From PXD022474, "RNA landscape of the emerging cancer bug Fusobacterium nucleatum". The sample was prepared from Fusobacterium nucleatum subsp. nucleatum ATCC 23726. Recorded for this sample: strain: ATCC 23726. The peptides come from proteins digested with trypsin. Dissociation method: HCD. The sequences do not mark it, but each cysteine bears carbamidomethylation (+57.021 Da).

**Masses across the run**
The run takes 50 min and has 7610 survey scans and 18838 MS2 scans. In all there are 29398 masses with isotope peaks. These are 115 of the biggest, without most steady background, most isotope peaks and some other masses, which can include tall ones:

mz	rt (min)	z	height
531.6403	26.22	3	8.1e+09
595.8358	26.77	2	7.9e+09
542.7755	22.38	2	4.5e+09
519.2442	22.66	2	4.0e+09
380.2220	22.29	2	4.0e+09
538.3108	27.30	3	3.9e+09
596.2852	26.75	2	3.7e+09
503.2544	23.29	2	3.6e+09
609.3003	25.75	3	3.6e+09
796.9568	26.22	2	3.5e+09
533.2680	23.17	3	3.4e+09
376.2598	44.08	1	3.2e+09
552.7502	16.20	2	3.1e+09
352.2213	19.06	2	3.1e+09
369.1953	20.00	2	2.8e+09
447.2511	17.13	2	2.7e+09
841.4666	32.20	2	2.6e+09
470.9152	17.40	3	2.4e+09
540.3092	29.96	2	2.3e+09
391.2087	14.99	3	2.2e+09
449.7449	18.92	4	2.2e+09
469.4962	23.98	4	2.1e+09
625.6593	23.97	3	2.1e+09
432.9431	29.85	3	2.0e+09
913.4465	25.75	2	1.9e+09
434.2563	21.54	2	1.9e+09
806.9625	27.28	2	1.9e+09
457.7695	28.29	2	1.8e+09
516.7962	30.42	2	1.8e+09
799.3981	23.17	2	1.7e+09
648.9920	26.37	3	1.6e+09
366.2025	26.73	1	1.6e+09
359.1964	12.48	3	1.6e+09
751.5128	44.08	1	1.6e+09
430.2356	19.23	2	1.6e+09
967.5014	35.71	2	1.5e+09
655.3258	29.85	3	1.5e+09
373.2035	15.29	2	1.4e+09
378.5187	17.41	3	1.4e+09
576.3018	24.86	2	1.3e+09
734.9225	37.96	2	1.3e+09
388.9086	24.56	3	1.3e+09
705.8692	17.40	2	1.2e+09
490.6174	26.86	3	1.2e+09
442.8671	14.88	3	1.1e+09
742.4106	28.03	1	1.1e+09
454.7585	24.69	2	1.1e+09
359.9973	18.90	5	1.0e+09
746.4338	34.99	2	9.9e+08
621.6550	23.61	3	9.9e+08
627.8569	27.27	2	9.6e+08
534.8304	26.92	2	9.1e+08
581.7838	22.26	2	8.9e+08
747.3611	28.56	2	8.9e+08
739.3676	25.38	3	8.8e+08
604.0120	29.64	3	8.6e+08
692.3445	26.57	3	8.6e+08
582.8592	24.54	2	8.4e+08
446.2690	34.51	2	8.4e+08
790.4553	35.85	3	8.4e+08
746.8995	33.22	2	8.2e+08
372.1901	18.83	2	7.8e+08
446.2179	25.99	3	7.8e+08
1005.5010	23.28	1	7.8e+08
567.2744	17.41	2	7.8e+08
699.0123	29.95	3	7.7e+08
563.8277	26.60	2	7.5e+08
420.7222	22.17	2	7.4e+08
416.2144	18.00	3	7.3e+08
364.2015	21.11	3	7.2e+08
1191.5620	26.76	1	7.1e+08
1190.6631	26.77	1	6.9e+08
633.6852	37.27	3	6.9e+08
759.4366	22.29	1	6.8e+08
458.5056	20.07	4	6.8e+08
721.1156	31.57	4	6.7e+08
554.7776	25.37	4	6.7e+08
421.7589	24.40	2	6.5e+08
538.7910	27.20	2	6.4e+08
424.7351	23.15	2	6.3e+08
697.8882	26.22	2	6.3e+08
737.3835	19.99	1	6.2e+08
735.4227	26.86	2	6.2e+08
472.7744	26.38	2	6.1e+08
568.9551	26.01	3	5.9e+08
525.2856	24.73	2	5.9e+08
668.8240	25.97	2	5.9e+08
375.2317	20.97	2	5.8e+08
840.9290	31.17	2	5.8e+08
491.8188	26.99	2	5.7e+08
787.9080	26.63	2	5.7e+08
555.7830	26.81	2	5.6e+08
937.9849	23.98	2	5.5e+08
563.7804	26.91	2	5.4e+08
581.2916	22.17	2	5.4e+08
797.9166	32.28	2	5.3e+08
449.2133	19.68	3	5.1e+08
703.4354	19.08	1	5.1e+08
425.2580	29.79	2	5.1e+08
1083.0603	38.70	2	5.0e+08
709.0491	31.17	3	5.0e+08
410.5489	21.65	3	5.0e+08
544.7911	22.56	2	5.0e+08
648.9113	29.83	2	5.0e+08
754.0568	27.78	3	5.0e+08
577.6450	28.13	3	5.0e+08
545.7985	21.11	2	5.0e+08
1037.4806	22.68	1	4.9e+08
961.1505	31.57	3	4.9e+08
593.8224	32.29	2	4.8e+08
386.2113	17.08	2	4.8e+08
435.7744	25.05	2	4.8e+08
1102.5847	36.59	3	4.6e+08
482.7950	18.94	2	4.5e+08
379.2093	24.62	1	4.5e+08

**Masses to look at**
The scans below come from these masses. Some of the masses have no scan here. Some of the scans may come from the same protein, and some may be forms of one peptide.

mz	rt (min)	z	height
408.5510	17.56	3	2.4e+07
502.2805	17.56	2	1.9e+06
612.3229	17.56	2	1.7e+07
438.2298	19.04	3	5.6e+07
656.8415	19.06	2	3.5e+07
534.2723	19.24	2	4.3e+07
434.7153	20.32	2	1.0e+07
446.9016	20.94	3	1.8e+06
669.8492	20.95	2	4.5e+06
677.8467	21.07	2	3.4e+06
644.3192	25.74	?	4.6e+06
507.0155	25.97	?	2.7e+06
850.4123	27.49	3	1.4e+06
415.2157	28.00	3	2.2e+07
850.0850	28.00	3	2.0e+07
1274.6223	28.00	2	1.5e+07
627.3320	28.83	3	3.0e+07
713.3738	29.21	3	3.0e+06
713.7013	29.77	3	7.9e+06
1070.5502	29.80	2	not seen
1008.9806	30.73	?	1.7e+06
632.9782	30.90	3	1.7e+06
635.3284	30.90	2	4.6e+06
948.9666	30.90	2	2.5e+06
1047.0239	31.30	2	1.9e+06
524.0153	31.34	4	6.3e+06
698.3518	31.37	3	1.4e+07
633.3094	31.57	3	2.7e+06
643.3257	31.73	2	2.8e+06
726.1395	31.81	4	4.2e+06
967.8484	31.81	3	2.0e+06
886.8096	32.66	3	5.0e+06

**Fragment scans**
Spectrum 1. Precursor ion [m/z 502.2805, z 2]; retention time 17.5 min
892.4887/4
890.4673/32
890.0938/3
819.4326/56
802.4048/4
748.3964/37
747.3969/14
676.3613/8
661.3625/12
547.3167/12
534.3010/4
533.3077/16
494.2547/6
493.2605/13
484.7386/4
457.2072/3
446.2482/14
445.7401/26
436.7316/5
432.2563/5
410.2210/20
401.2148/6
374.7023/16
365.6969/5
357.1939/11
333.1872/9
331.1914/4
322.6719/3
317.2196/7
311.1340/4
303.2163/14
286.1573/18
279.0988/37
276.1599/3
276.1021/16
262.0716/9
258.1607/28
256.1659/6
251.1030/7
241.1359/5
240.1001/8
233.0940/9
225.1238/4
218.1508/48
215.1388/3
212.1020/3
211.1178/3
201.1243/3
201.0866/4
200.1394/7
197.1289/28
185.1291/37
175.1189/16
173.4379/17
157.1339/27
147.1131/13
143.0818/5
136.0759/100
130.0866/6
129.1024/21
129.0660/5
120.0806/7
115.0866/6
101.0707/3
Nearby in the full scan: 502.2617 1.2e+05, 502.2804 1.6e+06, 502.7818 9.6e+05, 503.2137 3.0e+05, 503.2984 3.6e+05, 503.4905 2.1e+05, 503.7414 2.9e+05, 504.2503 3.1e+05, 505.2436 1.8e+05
Putative peptide: IAASQTEKR - 0.99
Source protein: SH3b domain-containing protein (HMPREF0397_0745, D5RC10)
Peak labels: y1+ (175.1189), y2+ (303.2163), y3+ (432.2563), y4+ (533.3077), y5+ (661.3625), y5++ (331.1914), y6+ (748.3964), y6++ (374.7023), y7+ (819.4326), y7++ (410.2210), y8+ (890.4673), y8++ (445.7401), b2+ (185.1291), b3+ (256.1659), y5-NH3++ (322.6719), y6-H2O++ (365.6969), y7-NH3+ (802.4048), y7-H2O++ (401.2148), y8-H2O++ (436.7316), a2+ (157.1339), imm. Q (101.0707)

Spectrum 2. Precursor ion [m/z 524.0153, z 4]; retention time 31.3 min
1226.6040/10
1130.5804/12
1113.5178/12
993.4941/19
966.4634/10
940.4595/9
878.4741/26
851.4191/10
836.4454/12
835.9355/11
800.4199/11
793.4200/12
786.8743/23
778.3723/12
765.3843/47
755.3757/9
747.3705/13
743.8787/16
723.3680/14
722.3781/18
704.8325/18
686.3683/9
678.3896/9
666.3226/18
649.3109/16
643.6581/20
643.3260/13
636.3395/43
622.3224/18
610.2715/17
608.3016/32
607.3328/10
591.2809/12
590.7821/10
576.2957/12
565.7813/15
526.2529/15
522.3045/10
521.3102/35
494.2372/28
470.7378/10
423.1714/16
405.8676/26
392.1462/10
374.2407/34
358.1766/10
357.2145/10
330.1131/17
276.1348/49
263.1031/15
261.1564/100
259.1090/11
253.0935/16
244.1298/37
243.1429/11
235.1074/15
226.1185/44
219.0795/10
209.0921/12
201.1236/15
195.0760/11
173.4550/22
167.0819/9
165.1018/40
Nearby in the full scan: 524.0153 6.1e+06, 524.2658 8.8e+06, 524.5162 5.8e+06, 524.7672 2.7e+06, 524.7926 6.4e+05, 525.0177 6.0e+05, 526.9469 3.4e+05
Putative peptide: FQM[Oxidation]ALDKIHDLEDFINK - 0.99
Source protein: SH3b domain-containing protein (HMPREF0397_0745, D5RC10)
Peak labels: y2+ (261.1564), y3+ (374.2407), y4+ (521.3102), y5+ (636.3395), y6+ (765.3843), y7+ (878.4741), y8+ (993.4941), y9++ (565.7813), y10++ (622.3224), y11++ (686.3683), y12++ (743.8787), y13++ (800.4199), y14++ (835.9355), b2+ (276.1348), b3+ (423.1714), b10++ (608.3016), b10+++ (405.8676), b13++ (786.8743), y2-NH3+ (244.1298), y3-NH3+ (357.2145), y6-H2O+ (747.3705), y9-NH3+ (1113.5178), y10-NH3+ (1226.6040), b2-NH3+ (259.1090), b13-NH3++ (778.3723), internal M[Oxidation]A (219.0795), internal DF-CO (235.1074), internal HD (253.0935), internal DF (263.1031), internal EDF (392.1462)

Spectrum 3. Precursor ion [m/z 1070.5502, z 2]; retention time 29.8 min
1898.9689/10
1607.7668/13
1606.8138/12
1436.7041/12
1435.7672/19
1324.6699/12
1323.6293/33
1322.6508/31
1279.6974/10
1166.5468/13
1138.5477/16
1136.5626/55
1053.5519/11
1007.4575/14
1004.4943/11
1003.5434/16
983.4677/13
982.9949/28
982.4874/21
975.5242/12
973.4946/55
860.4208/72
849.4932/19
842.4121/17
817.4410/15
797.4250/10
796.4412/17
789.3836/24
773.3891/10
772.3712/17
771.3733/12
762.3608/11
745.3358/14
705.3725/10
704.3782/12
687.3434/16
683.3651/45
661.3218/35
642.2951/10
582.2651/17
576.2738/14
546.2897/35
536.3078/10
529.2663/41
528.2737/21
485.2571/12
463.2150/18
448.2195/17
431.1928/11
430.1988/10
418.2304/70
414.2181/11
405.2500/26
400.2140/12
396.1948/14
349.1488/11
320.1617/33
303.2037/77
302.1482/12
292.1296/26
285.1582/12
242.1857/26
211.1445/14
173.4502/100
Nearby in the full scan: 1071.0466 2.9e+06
Putative peptide: IKYQGNIWYLAQDENGVK picked at isotope +1 - 0.99
Source protein: SH3b domain-containing protein (HMPREF0397_0745, D5RC10) (or a close relative)
Peak labels: y3+ (303.2037), y5+ (546.2897), y6+ (661.3218), y7+ (789.3836), y8+ (860.4208), y9+ (973.4946), y10+ (1136.5626), y11+ (1322.6508), y14+ (1606.8138), b2+ (242.1857), b3+ (405.2500), b6+ (704.3782), b7+ (817.4410), b8+ (1003.5434), b10+ (1279.6974), b13++ (797.4250), y4-NH3+ (400.2140), y5-H2O+ (528.2737), y5-NH3+ (529.2663), y7-H2O+ (771.3733), y8-H2O+ (842.4121), y17-H2O++ (1004.4943), b6-NH3+ (687.3434), internal GNI (285.1582), internal YQ (292.1296), internal NIW (414.2181), y7-H2O+ iso1 (772.3712)

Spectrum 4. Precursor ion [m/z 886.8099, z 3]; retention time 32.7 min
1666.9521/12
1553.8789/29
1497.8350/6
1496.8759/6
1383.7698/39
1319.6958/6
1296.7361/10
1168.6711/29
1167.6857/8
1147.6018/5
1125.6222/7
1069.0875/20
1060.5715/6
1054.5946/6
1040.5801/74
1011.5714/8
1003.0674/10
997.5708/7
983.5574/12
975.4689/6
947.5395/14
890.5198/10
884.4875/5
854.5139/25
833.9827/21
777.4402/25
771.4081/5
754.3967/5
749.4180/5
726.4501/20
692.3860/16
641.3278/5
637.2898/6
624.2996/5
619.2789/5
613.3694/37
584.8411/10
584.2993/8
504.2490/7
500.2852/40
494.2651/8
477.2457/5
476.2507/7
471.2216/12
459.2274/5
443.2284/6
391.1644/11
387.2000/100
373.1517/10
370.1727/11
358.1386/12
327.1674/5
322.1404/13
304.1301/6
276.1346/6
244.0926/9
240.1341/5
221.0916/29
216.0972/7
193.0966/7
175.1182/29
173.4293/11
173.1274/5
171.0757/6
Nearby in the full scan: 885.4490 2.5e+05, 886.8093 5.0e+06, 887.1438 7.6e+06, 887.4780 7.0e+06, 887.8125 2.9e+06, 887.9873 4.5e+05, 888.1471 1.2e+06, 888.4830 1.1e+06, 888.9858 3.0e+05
Putative peptide: YGTSLDQNLLGISQKGEQIIIPDR - 0.99
Source protein: SH3b domain-containing protein (HMPREF0397_0745, D5RC10)
Peak labels: y1+ (175.1182), y3+ (387.2000), y4+ (500.2852), y5+ (613.3694), y6+ (726.4501), y7+ (854.5139), y8+ (983.5574), y9+ (1040.5801), y10+ (1168.6711), y10++ (584.8411), y11+ (1296.7361), y12+ (1383.7698), y12++ (692.3860), y14+ (1553.8789), y14++ (777.4402), y15+ (1666.9521), y15++ (833.9827), y16++ (890.5198), y17++ (947.5395), y18++ (1011.5714), y19++ (1069.0875), y20++ (1125.6222), b2+ (221.0916), b3+ (322.1404), b6+ (637.2898), y3-NH3+ (370.1727), y18-NH3++ (1003.0674), y19-NH3++ (1060.5715), b3-H2O+ (304.1301), b4-H2O+ (391.1644), b5-H2O+ (504.2490), b6-H2O+ (619.2789), a2+ (193.0966), internal SQ (216.0972), internal DQ (244.0926), internal DQN (358.1386), internal QKGE (443.2284), internal LDQN (471.2216)

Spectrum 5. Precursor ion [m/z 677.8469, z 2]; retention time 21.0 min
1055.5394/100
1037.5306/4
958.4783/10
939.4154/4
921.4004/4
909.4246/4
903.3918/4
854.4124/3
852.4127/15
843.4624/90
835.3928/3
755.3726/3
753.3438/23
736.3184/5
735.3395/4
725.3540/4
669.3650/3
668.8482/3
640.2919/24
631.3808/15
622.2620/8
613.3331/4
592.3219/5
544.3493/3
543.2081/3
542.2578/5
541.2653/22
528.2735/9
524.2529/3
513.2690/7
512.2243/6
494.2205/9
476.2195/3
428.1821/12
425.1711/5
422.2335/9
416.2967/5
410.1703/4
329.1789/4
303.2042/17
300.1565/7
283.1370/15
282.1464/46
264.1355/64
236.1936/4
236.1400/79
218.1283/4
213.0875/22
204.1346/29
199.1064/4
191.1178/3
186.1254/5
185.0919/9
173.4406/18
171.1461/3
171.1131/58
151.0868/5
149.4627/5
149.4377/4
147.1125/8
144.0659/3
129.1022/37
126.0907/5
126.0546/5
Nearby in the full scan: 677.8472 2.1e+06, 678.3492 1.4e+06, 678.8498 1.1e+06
Putative peptide: [Acetyl]-EKPDPDSQIVGK - 0.85; alternatively something else - 0.15
Source protein: SH3b domain-containing protein (HMPREF0397_0745, D5RC10)
Peak labels: y1+ (147.1125), y2+ (204.1346), y3+ (303.2042), y5+ (544.3493), y6+ (631.3808), y8+ (843.4624), y8++ (422.2335), y9+ (958.4783), y10+ (1055.5394), y10++ (528.2735), y11++ (592.3219), b2+ (300.1565), b8+ (939.4154), y1-H2O+ (129.1022), y2-H2O+ (186.1254), y10-H2O+ (1037.5306), b2-H2O+ (282.1464), b4-H2O+ (494.2205), b8-H2O+ (921.4004), a1+ (144.0659), precursor-H2O++ (668.8482), internal PD-CO (185.0919), internal PD (213.0875), internal PDPD (425.1711), internal PDSQ (428.1821), internal PDSQI (541.2653)

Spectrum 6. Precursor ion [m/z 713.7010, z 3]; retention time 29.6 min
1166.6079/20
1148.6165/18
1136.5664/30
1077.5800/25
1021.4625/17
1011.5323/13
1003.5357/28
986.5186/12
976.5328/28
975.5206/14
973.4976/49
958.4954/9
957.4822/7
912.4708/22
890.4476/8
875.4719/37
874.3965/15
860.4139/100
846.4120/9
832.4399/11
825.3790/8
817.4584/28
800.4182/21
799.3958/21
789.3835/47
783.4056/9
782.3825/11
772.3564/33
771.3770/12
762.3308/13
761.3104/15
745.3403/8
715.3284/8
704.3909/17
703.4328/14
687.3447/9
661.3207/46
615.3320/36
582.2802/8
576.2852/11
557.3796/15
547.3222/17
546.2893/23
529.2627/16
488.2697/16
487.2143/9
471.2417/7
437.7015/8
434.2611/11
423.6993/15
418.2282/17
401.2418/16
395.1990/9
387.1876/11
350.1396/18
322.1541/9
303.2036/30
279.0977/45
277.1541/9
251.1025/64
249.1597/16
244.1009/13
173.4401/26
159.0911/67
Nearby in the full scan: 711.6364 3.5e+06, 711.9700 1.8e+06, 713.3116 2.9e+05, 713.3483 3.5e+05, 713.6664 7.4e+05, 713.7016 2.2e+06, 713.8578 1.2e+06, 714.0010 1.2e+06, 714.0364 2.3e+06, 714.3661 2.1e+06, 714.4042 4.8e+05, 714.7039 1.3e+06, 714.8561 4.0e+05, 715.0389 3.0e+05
Putative peptide: IKYQGNIWYLAQDENGVK - 0.90
Source protein: SH3b domain-containing protein (HMPREF0397_0745, D5RC10) (or a close relative)
Peak labels: y3+ (303.2036), y5+ (546.2893), y6+ (661.3207), y7+ (789.3835), y8+ (860.4139), y9+ (973.4976), y10+ (1136.5664), b7+ (817.4584), b8+ (1003.5357), b9+ (1166.6079), y5-NH3+ (529.2627), y6-H2O++ (322.1541), y7-H2O+ (771.3770), y7-NH3+ (772.3564), b6-NH3+ (687.3447), b8-NH3+ (986.5186), internal YL-CO (249.1597), internal YL (277.1541), imm. W (159.0911)

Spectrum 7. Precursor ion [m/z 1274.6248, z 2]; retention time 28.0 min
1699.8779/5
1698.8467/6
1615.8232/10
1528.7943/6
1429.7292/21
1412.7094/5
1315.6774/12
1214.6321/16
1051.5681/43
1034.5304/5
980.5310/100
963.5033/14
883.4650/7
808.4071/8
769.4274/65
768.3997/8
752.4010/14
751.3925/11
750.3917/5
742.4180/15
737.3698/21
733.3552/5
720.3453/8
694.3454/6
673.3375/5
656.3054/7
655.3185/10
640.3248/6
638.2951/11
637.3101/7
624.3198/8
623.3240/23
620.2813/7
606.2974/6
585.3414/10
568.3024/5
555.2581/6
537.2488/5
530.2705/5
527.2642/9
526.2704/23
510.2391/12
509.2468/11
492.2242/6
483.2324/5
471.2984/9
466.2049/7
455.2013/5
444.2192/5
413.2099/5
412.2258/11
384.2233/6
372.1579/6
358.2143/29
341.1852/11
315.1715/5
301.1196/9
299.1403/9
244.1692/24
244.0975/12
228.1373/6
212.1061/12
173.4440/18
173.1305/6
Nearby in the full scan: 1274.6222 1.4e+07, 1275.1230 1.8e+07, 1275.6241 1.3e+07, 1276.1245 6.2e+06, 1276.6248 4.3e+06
Putative peptide: SLNEGATLM[Oxidation]SVNTYAPNPSNINPK - 0.99
Source protein: SH3b domain-containing protein (HMPREF0397_0745, D5RC10)
Peak labels: y2+ (244.1692), y3+ (358.2143), y4+ (471.2984), y5+ (585.3414), y7+ (769.4274), y8+ (883.4650), y9+ (980.5310), y10+ (1051.5681), y11+ (1214.6321), y12+ (1315.6774), y13+ (1429.7292), y14+ (1528.7943), y15+ (1615.8232), y15++ (808.4071), b3+ (315.1715), b4+ (444.2192), y3-NH3+ (341.1852), y7-NH3+ (752.4010), y9-NH3+ (963.5033), y10-NH3+ (1034.5304), y13-NH3+ (1412.7094), b5-H2O+ (483.2324), b7-H2O+ (655.3185), b7-NH3+ (656.3054), b8-H2O+ (768.3997), a2+ (173.1305), internal PN (212.1061), internal LN (228.1373), internal NE (244.0975), internal NPS (299.1403), internal NEG (301.1196), internal NEGA (372.1579), internal PSNI (412.2258), internal PNPSN (510.2391), internal PSNIN (526.2704), internal PNPSNI (623.3240)

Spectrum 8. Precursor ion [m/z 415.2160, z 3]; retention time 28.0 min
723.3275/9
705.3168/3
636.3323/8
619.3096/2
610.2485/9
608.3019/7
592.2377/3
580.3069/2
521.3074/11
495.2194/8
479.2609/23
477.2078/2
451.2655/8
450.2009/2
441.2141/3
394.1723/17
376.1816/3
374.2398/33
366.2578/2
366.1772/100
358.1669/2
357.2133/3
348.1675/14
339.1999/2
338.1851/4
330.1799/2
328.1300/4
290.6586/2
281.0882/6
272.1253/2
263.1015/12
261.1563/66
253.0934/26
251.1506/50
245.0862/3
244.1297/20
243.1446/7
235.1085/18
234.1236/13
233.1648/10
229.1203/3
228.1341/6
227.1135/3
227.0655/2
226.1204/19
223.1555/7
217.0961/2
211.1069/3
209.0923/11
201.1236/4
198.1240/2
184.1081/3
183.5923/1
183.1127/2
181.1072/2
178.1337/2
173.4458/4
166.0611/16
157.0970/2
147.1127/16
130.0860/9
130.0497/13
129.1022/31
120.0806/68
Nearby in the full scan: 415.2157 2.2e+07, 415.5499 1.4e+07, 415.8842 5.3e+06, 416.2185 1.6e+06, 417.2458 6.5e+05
Compared with scan 2, this peptide measures about 849.41 Da lighter. Shared peaks include that scan's y2+, y3+, y4+ and y5+. Shifted by that mass, divided by the ion's charge: scan 2's b10++ to 183.5923 (b3++ here).
Putative peptide: IHDLEDFINK - 0.99
Source protein: SH3b domain-containing protein (HMPREF0397_0745, D5RC10)
Peak labels: y1+ (147.1127), y2+ (261.1563), y3+ (374.2398), y4+ (521.3074), y5+ (636.3323), b2+ (251.1506), b3+ (366.1772), b3++ (183.5923), b4+ (479.2609), b5+ (608.3019), b6+ (723.3275), y1-H2O+ (129.1022), y1-NH3+ (130.0860), y2-H2O+ (243.1446), y2-NH3+ (244.1297), y3-NH3+ (357.2133), y5-NH3+ (619.3096), b3-H2O+ (348.1675), b6-H2O+ (705.3168), a2+ (223.1555), a3+ (338.1851), a4+ (451.2655), a5+ (580.3069), internal DL-CO (201.1236), internal IN (228.1341), internal DL (229.1203), internal DF-CO (235.1085), internal HD (253.0934), internal DF (263.1015), internal HDLE (495.2194), imm. F (120.0806)

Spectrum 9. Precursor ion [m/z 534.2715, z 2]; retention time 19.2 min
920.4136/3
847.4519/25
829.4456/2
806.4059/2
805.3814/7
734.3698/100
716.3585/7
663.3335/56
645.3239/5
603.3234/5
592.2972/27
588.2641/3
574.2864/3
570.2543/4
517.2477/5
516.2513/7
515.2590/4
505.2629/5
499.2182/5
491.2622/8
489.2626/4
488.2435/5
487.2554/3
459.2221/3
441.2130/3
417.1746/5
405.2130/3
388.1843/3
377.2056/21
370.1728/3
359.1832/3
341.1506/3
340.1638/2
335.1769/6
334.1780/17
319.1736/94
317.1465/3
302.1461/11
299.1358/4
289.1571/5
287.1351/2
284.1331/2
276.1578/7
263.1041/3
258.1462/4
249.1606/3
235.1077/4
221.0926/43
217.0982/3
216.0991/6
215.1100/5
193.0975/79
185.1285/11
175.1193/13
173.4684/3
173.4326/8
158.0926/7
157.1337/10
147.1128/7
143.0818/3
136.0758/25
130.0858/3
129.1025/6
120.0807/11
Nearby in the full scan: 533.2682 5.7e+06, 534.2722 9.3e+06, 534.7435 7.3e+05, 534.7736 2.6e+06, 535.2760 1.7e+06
Putative peptide: GYIAASQTEK - 0.99
Source protein: SH3b domain-containing protein (HMPREF0397_0745, D5RC10)
Peak labels: y1+ (147.1128), y2+ (276.1578), y3+ (377.2056), y4+ (505.2629), y5+ (592.2972), y6+ (663.3335), y7+ (734.3698), y8+ (847.4519), b2+ (221.0926), b3+ (334.1780), b4+ (405.2130), y1-H2O+ (129.1025), y1-NH3+ (130.0858), y2-H2O+ (258.1462), y4-H2O+ (487.2554), y4-NH3+ (488.2435), y5-H2O+ (574.2864), y6-H2O+ (645.3239), y7-H2O+ (716.3585), y8-H2O+ (829.4456), a2+ (193.0975), internal AA (143.0818), internal IA-CO (157.1337), internal IA (185.1285), internal SQ (216.0991), internal ASQ (287.1351), internal SQT-H2O (299.1358), internal SQT (317.1465), internal ASQT (388.1843), imm. Y (136.0758)

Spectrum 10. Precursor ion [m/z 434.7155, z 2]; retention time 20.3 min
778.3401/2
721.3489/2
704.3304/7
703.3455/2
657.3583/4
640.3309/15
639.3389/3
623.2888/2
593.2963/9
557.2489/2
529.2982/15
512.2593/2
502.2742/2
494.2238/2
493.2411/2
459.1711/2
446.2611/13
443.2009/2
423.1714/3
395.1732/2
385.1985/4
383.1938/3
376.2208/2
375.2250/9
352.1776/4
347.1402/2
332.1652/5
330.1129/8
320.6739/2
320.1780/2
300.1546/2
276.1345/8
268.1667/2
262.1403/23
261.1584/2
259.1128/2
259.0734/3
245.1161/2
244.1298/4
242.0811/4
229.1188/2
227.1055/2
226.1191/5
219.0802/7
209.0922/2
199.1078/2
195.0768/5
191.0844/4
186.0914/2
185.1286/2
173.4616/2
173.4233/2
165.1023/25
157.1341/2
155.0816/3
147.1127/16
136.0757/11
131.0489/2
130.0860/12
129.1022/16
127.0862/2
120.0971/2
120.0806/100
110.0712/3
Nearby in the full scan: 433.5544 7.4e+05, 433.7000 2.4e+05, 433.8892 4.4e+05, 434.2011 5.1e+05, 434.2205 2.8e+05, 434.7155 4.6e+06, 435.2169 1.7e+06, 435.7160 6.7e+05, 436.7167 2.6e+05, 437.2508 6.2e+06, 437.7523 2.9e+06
Putative peptide: FQM[Oxidation]ALDK - 0.99
Source protein: SH3b domain-containing protein (HMPREF0397_0745, D5RC10)
Peak labels: y1+ (147.1127), y2+ (262.1403), y3+ (375.2250), y4+ (446.2611), y5+ (593.2963), y6+ (721.3489), b2+ (276.1345), b3+ (423.1714), y1-H2O+ (129.1022), y1-NH3+ (130.0860), y2-H2O+ (244.1298), y2-NH3+ (245.1161), y5-CH4SO+ (529.2982), y6-CH4SO+ (657.3583), y6-H2O+ (703.3455), y6-NH3+ (704.3304), y6-H2O++ (352.1776), a3+ (395.1732), internal AL-CO (157.1341), internal AL (185.1286), internal M[Oxidation]A-CO (191.0844), internal M[Oxidation]A (219.0802), internal LD (229.1188), internal ALD (300.1546), internal M[Oxidation]AL (332.1652), internal QM[Oxidation]A (347.1402), imm. F (120.0806)

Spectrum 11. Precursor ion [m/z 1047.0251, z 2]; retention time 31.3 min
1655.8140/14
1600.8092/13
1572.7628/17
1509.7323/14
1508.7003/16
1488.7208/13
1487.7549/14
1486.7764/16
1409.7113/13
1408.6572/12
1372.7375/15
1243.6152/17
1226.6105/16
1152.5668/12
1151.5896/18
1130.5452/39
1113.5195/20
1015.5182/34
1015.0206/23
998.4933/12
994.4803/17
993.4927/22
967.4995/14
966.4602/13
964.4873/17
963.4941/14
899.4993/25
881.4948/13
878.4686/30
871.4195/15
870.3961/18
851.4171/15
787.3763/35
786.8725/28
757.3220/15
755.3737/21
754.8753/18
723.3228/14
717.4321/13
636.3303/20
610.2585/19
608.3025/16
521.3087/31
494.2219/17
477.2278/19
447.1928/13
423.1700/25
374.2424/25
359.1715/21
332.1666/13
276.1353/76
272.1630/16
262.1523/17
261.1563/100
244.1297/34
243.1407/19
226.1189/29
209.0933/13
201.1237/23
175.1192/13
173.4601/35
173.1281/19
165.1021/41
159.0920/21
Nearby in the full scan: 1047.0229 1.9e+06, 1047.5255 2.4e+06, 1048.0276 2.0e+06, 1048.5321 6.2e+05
Same neutral mass as scan 2, in a different charge state and at about the same time. Shared peaks include that scan's b10++, b13++, y2+, y3+, y4+, y5+, y7+ and y8+.
Putative peptide: FQM[Oxidation]ALDKIHDLEDFINK - 0.99
Source protein: SH3b domain-containing protein (HMPREF0397_0745, D5RC10)
Peak labels: y2+ (261.1563), y3+ (374.2424), y4+ (521.3087), y5+ (636.3303), y7+ (878.4686), y8+ (993.4927), y9+ (1130.5452), y10+ (1243.6152), y12+ (1486.7764), b2+ (276.1353), b3+ (423.1700), b8+ (963.4941), b10++ (608.3025), b13+ (1572.7628), b13++ (786.8725), y2-NH3+ (244.1297), y9-NH3+ (1113.5195), y10-NH3+ (1226.6105), y16-H2O++ (964.4873), b3-CH4SO+ (359.1715), b8-CH4SO+ (899.4993), b10-CH4SO+ (1151.5896), b14-CH4SO+ (1655.8140), b14-H2O++ (851.4171), precursor-CH4SO++ (1015.0206), internal M[Oxidation]AL (332.1666), internal M[Oxidation]ALD (447.1928), b13++ iso1 (787.3763), precursor-CH4SO++ iso1 (1015.5182)

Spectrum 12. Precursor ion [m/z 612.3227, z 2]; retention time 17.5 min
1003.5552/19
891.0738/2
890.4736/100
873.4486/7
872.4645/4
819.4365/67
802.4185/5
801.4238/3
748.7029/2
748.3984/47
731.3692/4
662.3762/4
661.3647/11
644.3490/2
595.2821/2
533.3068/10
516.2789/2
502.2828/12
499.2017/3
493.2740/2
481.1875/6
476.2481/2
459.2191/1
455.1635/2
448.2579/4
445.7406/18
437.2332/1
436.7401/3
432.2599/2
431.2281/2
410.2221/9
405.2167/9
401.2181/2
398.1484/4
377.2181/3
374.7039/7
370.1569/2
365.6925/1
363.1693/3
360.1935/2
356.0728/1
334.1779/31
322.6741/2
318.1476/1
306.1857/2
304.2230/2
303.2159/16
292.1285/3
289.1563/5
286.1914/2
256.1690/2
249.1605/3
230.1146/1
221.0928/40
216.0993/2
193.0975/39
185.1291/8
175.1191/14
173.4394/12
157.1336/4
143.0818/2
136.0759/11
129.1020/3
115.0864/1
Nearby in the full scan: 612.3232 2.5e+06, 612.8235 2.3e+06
Compared with scan 9, the neutral mass is about 156.10 Da heavier. Shared peaks include scan 9's b2+, b3+ and b4+. Moved by the same mass: that scan's y1+ to 303.2159 (y2+ here), y2+ to 432.2599 (y3+ here), y3+ to 533.3068 (y4+ here), y4+ to 661.3647 (y5+ here), y5+ to 748.3984 (y6+ here).
Putative peptide: GYIAASQTEKR - 0.99
Source protein: SH3b domain-containing protein (HMPREF0397_0745, D5RC10)
Peak labels: y1+ (175.1191), y2+ (303.2159), y3+ (432.2599), y4+ (533.3068), y5+ (661.3647), y6+ (748.3984), y6++ (374.7039), y7+ (819.4365), y7++ (410.2221), y8+ (890.4736), y8++ (445.7406), y9+ (1003.5552), y9++ (502.2828), b2+ (221.0928), b3+ (334.1779), b4+ (405.2167), b5+ (476.2481), y2-NH3+ (286.1914), y4-NH3+ (516.2789), y5-NH3++ (322.6741), y6-NH3+ (731.3692), y7-H2O+ (801.4238), y7-H2O++ (401.2181), y8-H2O+ (872.4645), y8-NH3+ (873.4486), y8-H2O++ (436.7401), y9-H2O++ (493.2740), a2+ (193.0975), a3+ (306.1857), a4+ (377.2181), a5+ (448.2579), internal AA-CO (115.0864), internal AA (143.0818), internal IA-CO (157.1336), internal IA (185.1291), internal SQ (216.0993), internal QT (230.1146), internal IAA (256.1690), imm. Y (136.0759)

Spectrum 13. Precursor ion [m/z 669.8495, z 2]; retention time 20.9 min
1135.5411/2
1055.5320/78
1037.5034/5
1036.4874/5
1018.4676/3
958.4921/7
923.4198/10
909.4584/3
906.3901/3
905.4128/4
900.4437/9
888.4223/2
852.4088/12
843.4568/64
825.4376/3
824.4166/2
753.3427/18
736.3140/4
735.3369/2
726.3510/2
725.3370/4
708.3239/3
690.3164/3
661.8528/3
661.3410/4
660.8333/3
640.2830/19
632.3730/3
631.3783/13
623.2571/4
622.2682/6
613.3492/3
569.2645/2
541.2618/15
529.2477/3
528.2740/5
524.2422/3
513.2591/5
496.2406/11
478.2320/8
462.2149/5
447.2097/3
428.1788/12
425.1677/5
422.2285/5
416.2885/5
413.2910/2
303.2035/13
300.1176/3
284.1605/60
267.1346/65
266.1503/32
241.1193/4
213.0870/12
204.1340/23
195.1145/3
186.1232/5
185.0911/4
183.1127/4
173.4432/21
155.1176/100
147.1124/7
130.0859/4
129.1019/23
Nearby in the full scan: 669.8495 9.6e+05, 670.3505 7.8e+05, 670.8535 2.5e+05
Against scan 5, this peptide measures about 15.99 Da lighter. Shared peaks include scan 5's y2+, y3+, y6+, y8+, y8++, y9+, y10+ and y10++. Moved by the same mass: that scan's b2+ to 284.1605, b8+ to 923.4198.
Putative peptide: [Delta:H(2)C(2)]-EKPDPDSQIVGK - 0.85; alternatively something else - 0.15
Source protein: SH3b domain-containing protein (HMPREF0397_0745, D5RC10)
Peak labels: y1+ (147.1124), y2+ (204.1340), y3+ (303.2035), y4+ (416.2885), y6+ (631.3783), y8+ (843.4568), y8++ (422.2285), y9+ (958.4921), y10+ (1055.5320), y10++ (528.2740), b2+ (284.1605), b4+ (496.2406), b6+ (708.3239), b8+ (923.4198), b8++ (462.2149), b9+ (1036.4874), b10+ (1135.5411), y1-H2O+ (129.1019), y1-NH3+ (130.0859), y2-H2O+ (186.1232), y8-H2O+ (825.4376), b2-H2O+ (266.1503), b2-NH3+ (267.1346), b4-H2O+ (478.2320), b6-H2O+ (690.3164), b8-H2O+ (905.4128), b8-NH3+ (906.3901), b9-H2O+ (1018.4676), precursor-H2O++ (660.8333), precursor-NH3++ (661.3410), internal PD-CO (185.0911), internal PD (213.0870), internal PDS (300.1176), internal PDPD (425.1677), internal PDSQ (428.1788), internal PDSQI (541.2618)

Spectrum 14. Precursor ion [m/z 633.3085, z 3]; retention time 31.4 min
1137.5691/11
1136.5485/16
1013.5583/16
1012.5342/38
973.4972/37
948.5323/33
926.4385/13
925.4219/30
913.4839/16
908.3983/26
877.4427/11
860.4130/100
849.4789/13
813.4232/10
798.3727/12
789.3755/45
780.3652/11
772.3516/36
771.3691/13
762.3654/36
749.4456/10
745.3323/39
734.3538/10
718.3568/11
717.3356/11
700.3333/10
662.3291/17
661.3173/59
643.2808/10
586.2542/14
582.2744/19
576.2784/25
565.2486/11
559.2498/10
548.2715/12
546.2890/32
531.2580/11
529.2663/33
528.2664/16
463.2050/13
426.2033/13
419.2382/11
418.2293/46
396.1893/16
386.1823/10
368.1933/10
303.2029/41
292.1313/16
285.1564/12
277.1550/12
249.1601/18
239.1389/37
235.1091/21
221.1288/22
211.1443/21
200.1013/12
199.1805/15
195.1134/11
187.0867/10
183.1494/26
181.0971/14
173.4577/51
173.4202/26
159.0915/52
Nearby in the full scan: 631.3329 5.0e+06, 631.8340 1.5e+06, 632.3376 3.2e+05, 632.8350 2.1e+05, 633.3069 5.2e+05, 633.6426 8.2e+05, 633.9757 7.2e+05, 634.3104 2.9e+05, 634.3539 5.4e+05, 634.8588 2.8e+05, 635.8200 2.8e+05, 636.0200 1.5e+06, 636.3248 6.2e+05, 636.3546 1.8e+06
Relative to scan 6, this peptide measures about 241.18 Da lighter. The peaks in common include scan 6's y3+, y5+, y6+, y7+, y8+ and y9+. Shifted by that mass: scan 6's b7+ to 576.2784 (b5+ here), b8+ to 762.3654 (b6+ here), b9+ to 925.4219 (b7+ here).
Putative peptide: YQGNIWYLAQDENGVK - 0.99
Source protein: SH3b domain-containing protein (HMPREF0397_0745, D5RC10) (or a close relative)
Peak labels: y3+ (303.2029), y5+ (546.2890), y6+ (661.3173), y7+ (789.3755), y8+ (860.4130), y9+ (973.4972), b2+ (292.1313), b5+ (576.2784), b6+ (762.3654), b7+ (925.4219), y5-NH3+ (529.2663), y7-H2O+ (771.3691), y7-NH3+ (772.3516), y7-H2O++ (386.1823), b5-NH3+ (559.2498), b6-NH3+ (745.3323), b7-NH3+ (908.3983), internal AQ (200.1013), internal YL-CO (249.1601), internal YL (277.1550), internal GNI (285.1564), imm. W (159.0915)

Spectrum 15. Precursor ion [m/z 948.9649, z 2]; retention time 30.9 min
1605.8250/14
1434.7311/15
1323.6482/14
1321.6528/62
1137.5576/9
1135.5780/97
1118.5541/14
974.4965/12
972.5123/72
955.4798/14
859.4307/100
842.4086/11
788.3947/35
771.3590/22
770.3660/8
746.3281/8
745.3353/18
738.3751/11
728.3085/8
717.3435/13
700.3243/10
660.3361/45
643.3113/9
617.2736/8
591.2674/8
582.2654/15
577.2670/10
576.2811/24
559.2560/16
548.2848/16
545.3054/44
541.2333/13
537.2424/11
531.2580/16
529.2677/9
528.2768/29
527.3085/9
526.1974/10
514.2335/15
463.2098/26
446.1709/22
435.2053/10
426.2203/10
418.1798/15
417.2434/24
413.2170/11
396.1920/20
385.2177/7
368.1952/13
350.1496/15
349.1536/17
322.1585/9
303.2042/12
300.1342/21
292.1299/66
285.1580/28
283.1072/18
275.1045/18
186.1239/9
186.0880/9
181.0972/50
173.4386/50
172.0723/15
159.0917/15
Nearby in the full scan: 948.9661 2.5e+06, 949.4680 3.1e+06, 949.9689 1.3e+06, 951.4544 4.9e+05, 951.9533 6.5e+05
Putative peptide: YQGNLWYLAQDQNGVK - 0.99
Source protein: SH3b domain-containing protein (HMPREF0397_0745, D5RC10)
Peak labels: y3+ (303.2042), y4+ (417.2434), y5+ (545.3054), y6+ (660.3361), y7+ (788.3947), y8+ (859.4307), y9+ (972.5123), y10+ (1135.5780), y11+ (1321.6528), y12+ (1434.7311), y14+ (1605.8250), b2+ (292.1299), b3+ (349.1536), b5+ (576.2811), y5-NH3+ (528.2768), y6-NH3+ (643.3113), y7-NH3+ (771.3590), y8-NH3+ (842.4086), y9-NH3+ (955.4798), y10-NH3+ (1118.5541), b2-NH3+ (275.1045), b4-NH3+ (446.1709), b5-NH3+ (559.2560), b6-NH3+ (745.3353), a5+ (548.2848), internal GN (172.0723), internal QG (186.0880), internal GNL (285.1580), internal QGN (300.1342), internal WY-CO (322.1585), internal WY (350.1496), internal QGNL (413.2170), imm. W (159.0917)

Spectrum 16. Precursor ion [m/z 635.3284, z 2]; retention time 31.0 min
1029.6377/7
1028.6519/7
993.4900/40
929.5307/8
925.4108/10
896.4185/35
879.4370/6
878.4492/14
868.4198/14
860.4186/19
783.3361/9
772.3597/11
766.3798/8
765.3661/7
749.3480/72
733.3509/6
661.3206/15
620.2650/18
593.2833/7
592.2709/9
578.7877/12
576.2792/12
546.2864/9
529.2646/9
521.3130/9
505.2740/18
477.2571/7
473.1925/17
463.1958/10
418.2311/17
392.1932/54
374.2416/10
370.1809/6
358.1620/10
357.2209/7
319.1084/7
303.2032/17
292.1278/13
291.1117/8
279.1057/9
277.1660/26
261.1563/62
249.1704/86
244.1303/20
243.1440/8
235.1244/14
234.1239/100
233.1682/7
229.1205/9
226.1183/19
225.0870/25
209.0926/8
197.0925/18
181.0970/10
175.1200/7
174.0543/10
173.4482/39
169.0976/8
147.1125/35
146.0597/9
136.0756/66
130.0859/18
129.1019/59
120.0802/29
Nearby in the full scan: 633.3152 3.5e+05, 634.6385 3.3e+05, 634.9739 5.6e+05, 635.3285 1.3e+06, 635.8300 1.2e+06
Against scan 8, the neutral mass is about 26.02 Da heavier. The peaks in common include scan 8's y1+, y2+, y3+ and y4+. Shifted by that mass: scan 8's b2+ to 277.1660, b3+ to 392.1932, b4+ to 505.2740, b6+ to 749.3480.
Putative peptide: [Delta:H(2)C(2)]-IHDLEDFINK - 0.85; alternatively something else - 0.15
Source protein: SH3b domain-containing protein (HMPREF0397_0745, D5RC10)
Peak labels: y1+ (147.1125), y2+ (261.1563), y3+ (374.2416), y4+ (521.3130), y6+ (765.3661), y7+ (878.4492), y8+ (993.4900), b2+ (277.1660), b3+ (392.1932), b4+ (505.2740), b6+ (749.3480), b7+ (896.4185), y1-H2O+ (129.1019), y1-NH3+ (130.0859), y2-H2O+ (243.1440), y2-NH3+ (244.1303), a2+ (249.1704), a7+ (868.4198), internal DL (229.1205), internal DLE (358.1620), imm. F (120.0802)

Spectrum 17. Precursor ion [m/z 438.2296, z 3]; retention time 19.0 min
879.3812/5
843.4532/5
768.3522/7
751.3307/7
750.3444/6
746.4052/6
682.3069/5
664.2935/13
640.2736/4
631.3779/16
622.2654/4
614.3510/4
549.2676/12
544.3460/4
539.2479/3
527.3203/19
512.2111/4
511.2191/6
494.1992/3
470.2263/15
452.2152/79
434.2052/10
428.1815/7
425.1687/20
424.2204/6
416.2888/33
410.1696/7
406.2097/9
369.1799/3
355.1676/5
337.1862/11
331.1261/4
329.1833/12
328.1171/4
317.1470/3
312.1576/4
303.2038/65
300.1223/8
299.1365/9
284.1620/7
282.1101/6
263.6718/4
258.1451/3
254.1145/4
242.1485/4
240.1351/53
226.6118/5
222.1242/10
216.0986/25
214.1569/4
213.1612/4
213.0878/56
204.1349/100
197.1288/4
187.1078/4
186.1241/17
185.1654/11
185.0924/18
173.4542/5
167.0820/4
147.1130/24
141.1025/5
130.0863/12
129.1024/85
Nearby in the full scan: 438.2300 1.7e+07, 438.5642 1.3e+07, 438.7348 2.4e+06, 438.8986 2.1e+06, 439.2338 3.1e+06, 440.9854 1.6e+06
Relative to scan 13, the neutral mass is about 26.02 Da lighter. Recurring here: scan 13's y1+, y2+, y3+, y4+, y6+ and y8+. Moved by the same mass: scan 13's b2+ to 258.1451, b4+ to 470.2263, b6+ to 682.3069.
Putative peptide: EKPDPDSQIVGK - 0.99
Source protein: SH3b domain-containing protein (HMPREF0397_0745, D5RC10)
Peak labels: y1+ (147.1130), y2+ (204.1349), y3+ (303.2038), y4+ (416.2888), y5+ (544.3460), y6+ (631.3779), y7+ (746.4052), y8+ (843.4532), b2+ (258.1451), b4+ (470.2263), b6+ (682.3069), y1-H2O+ (129.1024), y1-NH3+ (130.0863), y2-H2O+ (186.1241), y2-NH3+ (187.1078), y5-NH3+ (527.3203), y6-NH3+ (614.3510), b2-H2O+ (240.1351), b3-H2O+ (337.1862), b4-H2O+ (452.2152), b4-H2O++ (226.6118), b5-H2O+ (549.2676), b6-H2O+ (664.2935), b7-H2O+ (751.3307), b8-H2O+ (879.3812), internal PD-CO (185.0924), internal IV-CO (185.1654), internal PD (213.0878), internal IV (213.1612), internal QI-CO (214.1569), internal SQ (216.0986), internal QI (242.1485), internal DPD (328.1171), internal SQI (329.1833), internal DSQ (331.1261), internal PDPD (425.1687), internal PDSQ (428.1815)

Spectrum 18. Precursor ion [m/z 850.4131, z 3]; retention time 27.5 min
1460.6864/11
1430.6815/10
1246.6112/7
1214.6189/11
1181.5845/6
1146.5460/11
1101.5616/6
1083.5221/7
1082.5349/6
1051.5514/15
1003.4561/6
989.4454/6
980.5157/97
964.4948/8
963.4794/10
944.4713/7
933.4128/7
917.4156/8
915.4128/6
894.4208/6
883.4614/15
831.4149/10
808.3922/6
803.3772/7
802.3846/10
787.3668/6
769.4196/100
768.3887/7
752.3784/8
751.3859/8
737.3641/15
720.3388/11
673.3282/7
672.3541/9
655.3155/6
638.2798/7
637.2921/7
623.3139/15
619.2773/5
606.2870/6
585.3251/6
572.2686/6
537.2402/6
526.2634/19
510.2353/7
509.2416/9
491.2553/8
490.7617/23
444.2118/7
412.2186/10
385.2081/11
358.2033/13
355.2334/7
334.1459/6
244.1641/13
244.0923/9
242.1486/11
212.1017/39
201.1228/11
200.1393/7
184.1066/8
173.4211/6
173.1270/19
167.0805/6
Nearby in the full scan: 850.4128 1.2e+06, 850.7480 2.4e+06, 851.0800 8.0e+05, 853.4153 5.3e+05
Putative peptide: SLDEGATLM[Oxidation]SVNTYAPNPSNINPK - 0.60; alternatively SLNEGATLM[Oxidation]SVNTYAPNPSNINPK picked at isotope +1 - 0.25
More than one peptide fits the precursor and some of the fragments.
Source protein: SH3b domain-containing protein (HMPREF0397_0745, D5RC10) (or a close relative), if the peptide is right
Peak labels for the first candidate: y2+ (244.1641), y3+ (358.2033), y5+ (585.3251), y7+ (769.4196), y7++ (385.2081), y8+ (883.4614), y9+ (980.5157), y9++ (490.7617), y10+ (1051.5514), y11+ (1214.6189), y15++ (808.3922), b2+ (201.1228), y9-NH3+ (963.4794), b10-H2O+ (1003.4561), a2+ (173.1270), internal PN-CO (184.1066), internal PN (212.1017), internal PSNI (412.2186), internal PSNIN (526.2634), internal PNPSNI (623.3139)

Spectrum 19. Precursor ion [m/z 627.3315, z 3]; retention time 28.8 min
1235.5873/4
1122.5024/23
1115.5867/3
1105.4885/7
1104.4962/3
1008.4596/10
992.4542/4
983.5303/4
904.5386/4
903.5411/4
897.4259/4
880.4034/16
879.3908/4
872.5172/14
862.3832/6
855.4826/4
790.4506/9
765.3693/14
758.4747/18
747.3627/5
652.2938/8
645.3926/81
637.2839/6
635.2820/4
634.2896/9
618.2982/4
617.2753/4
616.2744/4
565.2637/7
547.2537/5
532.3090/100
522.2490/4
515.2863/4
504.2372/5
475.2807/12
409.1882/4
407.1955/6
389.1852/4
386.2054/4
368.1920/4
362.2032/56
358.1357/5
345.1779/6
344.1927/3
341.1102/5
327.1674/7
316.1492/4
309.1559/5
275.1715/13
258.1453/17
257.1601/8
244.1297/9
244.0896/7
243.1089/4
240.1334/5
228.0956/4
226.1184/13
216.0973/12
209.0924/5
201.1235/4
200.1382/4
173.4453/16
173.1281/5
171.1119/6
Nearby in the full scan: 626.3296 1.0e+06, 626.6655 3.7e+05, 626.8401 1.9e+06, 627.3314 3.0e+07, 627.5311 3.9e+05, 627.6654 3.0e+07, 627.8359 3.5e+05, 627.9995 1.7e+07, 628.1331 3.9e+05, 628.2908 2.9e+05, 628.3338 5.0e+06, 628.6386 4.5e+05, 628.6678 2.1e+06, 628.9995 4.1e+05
Putative peptide: DKYGTSLDQNLLGISQK - 0.99
Source protein: SH3b domain-containing protein (HMPREF0397_0745, D5RC10)
Peak labels: y2+ (275.1715), y3+ (362.2032), y4+ (475.2807), y5+ (532.3090), y6+ (645.3926), y7+ (758.4747), y8+ (872.5172), b2+ (244.1297), b3+ (407.1955), b5+ (565.2637), b6+ (652.2938), b7+ (765.3693), b8+ (880.4034), b9+ (1008.4596), b10+ (1122.5024), b11+ (1235.5873), b11++ (618.2982), y2-H2O+ (257.1601), y2-NH3+ (258.1453), y3-H2O+ (344.1927), y3-NH3+ (345.1779), y5-NH3+ (515.2863), y8-NH3+ (855.4826), b2-H2O+ (226.1184), b3-H2O+ (389.1852), b5-H2O+ (547.2537), b6-H2O+ (634.2896), b7-H2O+ (747.3627), b8-H2O+ (862.3832), b10-H2O+ (1104.4962), b10-NH3+ (1105.4885), internal LG (171.1119), internal SL-CO (173.1281), internal SL (201.1235), internal SQ (216.0973), internal QN (243.1089), internal SLD (316.1492), internal DQN (358.1357), internal GISQ (386.2054)

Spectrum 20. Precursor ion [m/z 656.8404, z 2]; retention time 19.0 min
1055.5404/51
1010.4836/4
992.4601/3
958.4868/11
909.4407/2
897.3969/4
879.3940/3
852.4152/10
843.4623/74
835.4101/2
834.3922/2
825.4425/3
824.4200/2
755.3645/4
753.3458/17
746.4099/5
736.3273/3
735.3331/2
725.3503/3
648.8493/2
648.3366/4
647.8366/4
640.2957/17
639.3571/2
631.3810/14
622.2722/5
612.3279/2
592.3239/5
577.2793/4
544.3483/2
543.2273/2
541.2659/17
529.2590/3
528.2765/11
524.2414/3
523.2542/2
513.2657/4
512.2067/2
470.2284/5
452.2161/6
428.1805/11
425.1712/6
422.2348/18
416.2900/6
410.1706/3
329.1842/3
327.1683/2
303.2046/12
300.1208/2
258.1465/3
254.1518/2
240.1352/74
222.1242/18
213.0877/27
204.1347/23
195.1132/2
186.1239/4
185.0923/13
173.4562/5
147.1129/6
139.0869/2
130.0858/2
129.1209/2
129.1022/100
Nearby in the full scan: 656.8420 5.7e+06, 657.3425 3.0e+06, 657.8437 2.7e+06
The same neutral mass as scan 17, in a different charge state and at about the same time. Shared peaks include scan 17's y1+, y2+, y3+, y4+, y5+, y6+, y7+ and y8+.
Putative peptide: EKPDPDSQIVGK - 0.99
Source protein: SH3b domain-containing protein (HMPREF0397_0745, D5RC10)
Peak labels: y1+ (147.1129), y2+ (204.1347), y3+ (303.2046), y4+ (416.2900), y5+ (544.3483), y6+ (631.3810), y7+ (746.4099), y8+ (843.4623), y8++ (422.2348), y9+ (958.4868), y10+ (1055.5404), y10++ (528.2765), y11++ (592.3239), b2+ (258.1465), b4+ (470.2284), b8+ (897.3969), b9+ (1010.4836), y1-H2O+ (129.1022), y1-NH3+ (130.0858), y2-H2O+ (186.1239), b2-H2O+ (240.1352), b4-H2O+ (452.2161), b8-H2O+ (879.3940), precursor-H2O++ (647.8366), precursor-NH3++ (648.3366), internal PD-CO (185.0923), internal PD (213.0877), internal PDS (300.1208), internal SQI (329.1842), internal PDPD (425.1712), internal PDSQ (428.1805), internal PDSQI (541.2659)

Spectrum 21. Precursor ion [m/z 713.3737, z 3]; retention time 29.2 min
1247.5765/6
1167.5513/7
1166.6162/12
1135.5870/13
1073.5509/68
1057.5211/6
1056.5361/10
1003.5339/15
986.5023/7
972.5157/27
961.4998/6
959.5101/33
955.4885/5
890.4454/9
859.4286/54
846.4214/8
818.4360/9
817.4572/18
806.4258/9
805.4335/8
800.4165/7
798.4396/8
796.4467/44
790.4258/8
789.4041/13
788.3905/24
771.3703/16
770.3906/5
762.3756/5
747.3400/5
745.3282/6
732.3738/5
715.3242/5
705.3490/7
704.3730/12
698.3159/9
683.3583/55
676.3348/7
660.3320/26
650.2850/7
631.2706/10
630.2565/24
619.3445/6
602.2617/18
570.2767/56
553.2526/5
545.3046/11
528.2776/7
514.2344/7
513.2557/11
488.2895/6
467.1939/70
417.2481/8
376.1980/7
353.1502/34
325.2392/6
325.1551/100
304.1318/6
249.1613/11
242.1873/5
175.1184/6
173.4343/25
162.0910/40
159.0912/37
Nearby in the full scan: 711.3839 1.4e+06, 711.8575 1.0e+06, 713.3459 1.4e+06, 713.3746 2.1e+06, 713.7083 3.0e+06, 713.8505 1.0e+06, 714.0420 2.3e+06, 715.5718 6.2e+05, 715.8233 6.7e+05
Against scan 15, the neutral mass is about 241.18 Da heavier. The peaks in common include scan 15's y4+, y5+, y6+, y7+, y8+, y9+ and y10+. Shifted by that mass: that scan's b5+ to 817.4572 (b7+ here).
Putative peptide: IKYQGNLWYLAQDQNGVK - 0.99
Source protein: SH3b domain-containing protein (HMPREF0397_0745, D5RC10)
Peak labels: y4+ (417.2481), y5+ (545.3046), y6+ (660.3320), y7+ (788.3905), y8+ (859.4286), y9+ (972.5157), y10+ (1135.5870), b2+ (242.1873), b6+ (704.3730), b7+ (817.4572), b8+ (1003.5339), y5-NH3+ (528.2776), y7-NH3+ (771.3703), y9-NH3+ (955.4885), b8-NH3+ (986.5023), imm. W (159.0912)

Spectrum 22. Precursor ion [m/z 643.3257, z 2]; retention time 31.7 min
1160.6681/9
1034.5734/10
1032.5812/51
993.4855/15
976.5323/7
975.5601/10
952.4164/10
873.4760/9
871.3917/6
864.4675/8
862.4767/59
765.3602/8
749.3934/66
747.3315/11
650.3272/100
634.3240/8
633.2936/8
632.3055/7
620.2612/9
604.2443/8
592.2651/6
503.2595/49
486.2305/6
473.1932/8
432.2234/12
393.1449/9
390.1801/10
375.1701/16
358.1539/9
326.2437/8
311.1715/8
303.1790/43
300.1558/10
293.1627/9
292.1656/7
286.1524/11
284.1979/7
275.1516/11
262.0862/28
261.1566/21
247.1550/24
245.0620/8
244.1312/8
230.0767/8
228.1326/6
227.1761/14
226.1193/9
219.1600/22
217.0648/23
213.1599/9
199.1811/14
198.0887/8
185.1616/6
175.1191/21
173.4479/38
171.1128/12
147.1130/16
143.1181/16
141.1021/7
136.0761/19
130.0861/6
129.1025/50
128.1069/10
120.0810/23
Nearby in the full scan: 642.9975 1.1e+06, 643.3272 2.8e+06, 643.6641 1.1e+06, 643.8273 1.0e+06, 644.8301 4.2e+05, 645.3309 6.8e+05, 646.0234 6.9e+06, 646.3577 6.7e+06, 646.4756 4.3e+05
Putative peptide: [Acetyl]-IHDLEDFINK - 0.40; alternatively something else - 0.60
Source protein: SH3b domain-containing protein (HMPREF0397_0745, D5RC10), if the peptide is right
Peak labels: y1+ (147.1130), y2+ (261.1566), y8+ (993.4855), b2+ (293.1627), b5+ (650.3272), y1-H2O+ (129.1025), y1-NH3+ (130.0861), y2-NH3+ (244.1312), b2-H2O+ (275.1516), b3-H2O+ (390.1801), b4-H2O+ (503.2595), b5-H2O+ (632.3055), b6-H2O+ (747.3315), a1+ (128.1069), precursor-H2O++ (634.3240), imm. F (120.0810)

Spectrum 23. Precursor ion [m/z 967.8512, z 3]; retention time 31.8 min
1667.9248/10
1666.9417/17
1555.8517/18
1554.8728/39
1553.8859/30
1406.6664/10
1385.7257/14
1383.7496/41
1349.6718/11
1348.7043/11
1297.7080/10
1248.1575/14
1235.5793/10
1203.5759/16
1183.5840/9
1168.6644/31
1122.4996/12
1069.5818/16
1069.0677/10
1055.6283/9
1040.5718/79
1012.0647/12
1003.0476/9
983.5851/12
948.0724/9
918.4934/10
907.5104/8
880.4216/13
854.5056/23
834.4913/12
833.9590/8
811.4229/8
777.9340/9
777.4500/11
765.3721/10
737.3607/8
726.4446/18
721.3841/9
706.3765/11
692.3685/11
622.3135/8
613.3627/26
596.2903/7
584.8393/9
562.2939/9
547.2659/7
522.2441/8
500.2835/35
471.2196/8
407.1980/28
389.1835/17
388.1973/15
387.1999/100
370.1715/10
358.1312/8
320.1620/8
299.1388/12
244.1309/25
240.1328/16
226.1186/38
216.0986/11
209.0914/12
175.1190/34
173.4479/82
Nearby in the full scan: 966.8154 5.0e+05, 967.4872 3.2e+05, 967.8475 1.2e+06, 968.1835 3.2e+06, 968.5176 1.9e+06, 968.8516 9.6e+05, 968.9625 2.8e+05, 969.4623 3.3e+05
Compared with scan 4, the neutral mass is about 243.12 Da heavier. Shared peaks include that scan's y9+, y10+, y10++, y12+, y14+, y14++, y15+ and y19++. Shifted by that mass: that scan's b6+ to 880.4216 (b8+ here).
Putative peptide: DKYGTSLDQNLLGISQKGEQIIIPDR - 0.99
Source protein: SH3b domain-containing protein (HMPREF0397_0745, D5RC10)
Peak labels: y1+ (175.1190), y3+ (387.1999), y4+ (500.2835), y5+ (613.3627), y6+ (726.4446), y7+ (854.5056), y9+ (1040.5718), y10+ (1168.6644), y10++ (584.8393), y12+ (1383.7496), y14+ (1553.8859), y14++ (777.4500), y15+ (1666.9417), y19++ (1069.0677), y23++ (1248.1575), b2+ (244.1309), b3+ (407.1980), b7+ (765.3721), b8+ (880.4216), b10+ (1122.4996), b11+ (1235.5793), y3-NH3+ (370.1715), y18-NH3++ (1003.0476), b2-H2O+ (226.1186), b3-H2O+ (389.1835), b24-H2O++ (1297.7080), internal SQ (216.0986), internal LDQN (471.2196)

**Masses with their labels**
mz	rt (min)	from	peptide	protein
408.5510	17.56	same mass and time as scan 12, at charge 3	GYIAASQTEKR	SH3b domain-containing protein (D5RC10)
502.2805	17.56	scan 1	IAASQTEKR	SH3b domain-containing protein (D5RC10)
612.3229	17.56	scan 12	GYIAASQTEKR	SH3b domain-containing protein (D5RC10)
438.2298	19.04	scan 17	EKPDPDSQIVGK	SH3b domain-containing protein (D5RC10)
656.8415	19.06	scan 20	EKPDPDSQIVGK	SH3b domain-containing protein (D5RC10)
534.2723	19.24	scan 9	GYIAASQTEK	SH3b domain-containing protein (D5RC10)
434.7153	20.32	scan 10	FQM[Oxidation]ALDK	SH3b domain-containing protein (D5RC10)
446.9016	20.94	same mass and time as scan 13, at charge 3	[Delta:H(2)C(2)]-EKPDPDSQIVGK	SH3b domain-containing protein (D5RC10)
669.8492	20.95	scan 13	[Delta:H(2)C(2)]-EKPDPDSQIVGK	SH3b domain-containing protein (D5RC10)
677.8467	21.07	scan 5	[Acetyl]-EKPDPDSQIVGK	SH3b domain-containing protein (D5RC10)
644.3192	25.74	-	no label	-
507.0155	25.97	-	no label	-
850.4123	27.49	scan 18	SLDEGATLM[Oxidation]SVNTYAPNPSNINPK (uncertain)	SH3b domain-containing protein (D5RC10) (or a close relative), if the peptide is right
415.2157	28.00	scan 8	IHDLEDFINK	SH3b domain-containing protein (D5RC10)
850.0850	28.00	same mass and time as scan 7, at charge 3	SLNEGATLM[Oxidation]SVNTYAPNPSNINPK	SH3b domain-containing protein (D5RC10)
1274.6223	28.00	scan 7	SLNEGATLM[Oxidation]SVNTYAPNPSNINPK	SH3b domain-containing protein (D5RC10)
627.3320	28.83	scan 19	DKYGTSLDQNLLGISQK	SH3b domain-containing protein (D5RC10)
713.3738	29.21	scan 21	IKYQGNLWYLAQDQNGVK	SH3b domain-containing protein (D5RC10)
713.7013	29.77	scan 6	IKYQGNIWYLAQDENGVK	SH3b domain-containing protein (D5RC10) (or a close relative)
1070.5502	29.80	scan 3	IKYQGNIWYLAQDENGVK picked at isotope +1	SH3b domain-containing protein (D5RC10) (or a close relative)
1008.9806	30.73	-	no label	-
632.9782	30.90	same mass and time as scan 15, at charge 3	YQGNLWYLAQDQNGVK	SH3b domain-containing protein (D5RC10)
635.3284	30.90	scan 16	[Delta:H(2)C(2)]-IHDLEDFINK	SH3b domain-containing protein (D5RC10)
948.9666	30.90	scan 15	YQGNLWYLAQDQNGVK	SH3b domain-containing protein (D5RC10)
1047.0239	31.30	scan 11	FQM[Oxidation]ALDKIHDLEDFINK	SH3b domain-containing protein (D5RC10)
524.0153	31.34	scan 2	FQM[Oxidation]ALDKIHDLEDFINK	SH3b domain-containing protein (D5RC10)
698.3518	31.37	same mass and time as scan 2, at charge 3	FQM[Oxidation]ALDKIHDLEDFINK	SH3b domain-containing protein (D5RC10)
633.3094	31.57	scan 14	YQGNIWYLAQDENGVK	SH3b domain-containing protein (D5RC10) (or a close relative)
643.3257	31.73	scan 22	[Acetyl]-IHDLEDFINK (only a guess)	SH3b domain-containing protein (D5RC10), if the peptide is right
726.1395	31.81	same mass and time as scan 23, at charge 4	DKYGTSLDQNLLGISQKGEQIIIPDR	SH3b domain-containing protein (D5RC10)
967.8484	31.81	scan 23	DKYGTSLDQNLLGISQKGEQIIIPDR	SH3b domain-containing protein (D5RC10)
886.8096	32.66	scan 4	YGTSLDQNLLGISQKGEQIIIPDR	SH3b domain-containing protein (D5RC10)

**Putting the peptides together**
- Scans 1, 2, 3, 4, 5, 6, 7, 8, 9, 10, 11, 12, 13, 14, 15, 16, 17, 19, 20, 21 and 23: 15 peptides of SH3b domain-containing protein (HMPREF0397_0745, D5RC10). These scans cover residues 80-91, 104-132, 136-176 and 180-205 of its 400 residues. 2 of the peptides could also come from a close relative. Scans 18 and 22 may belong here too.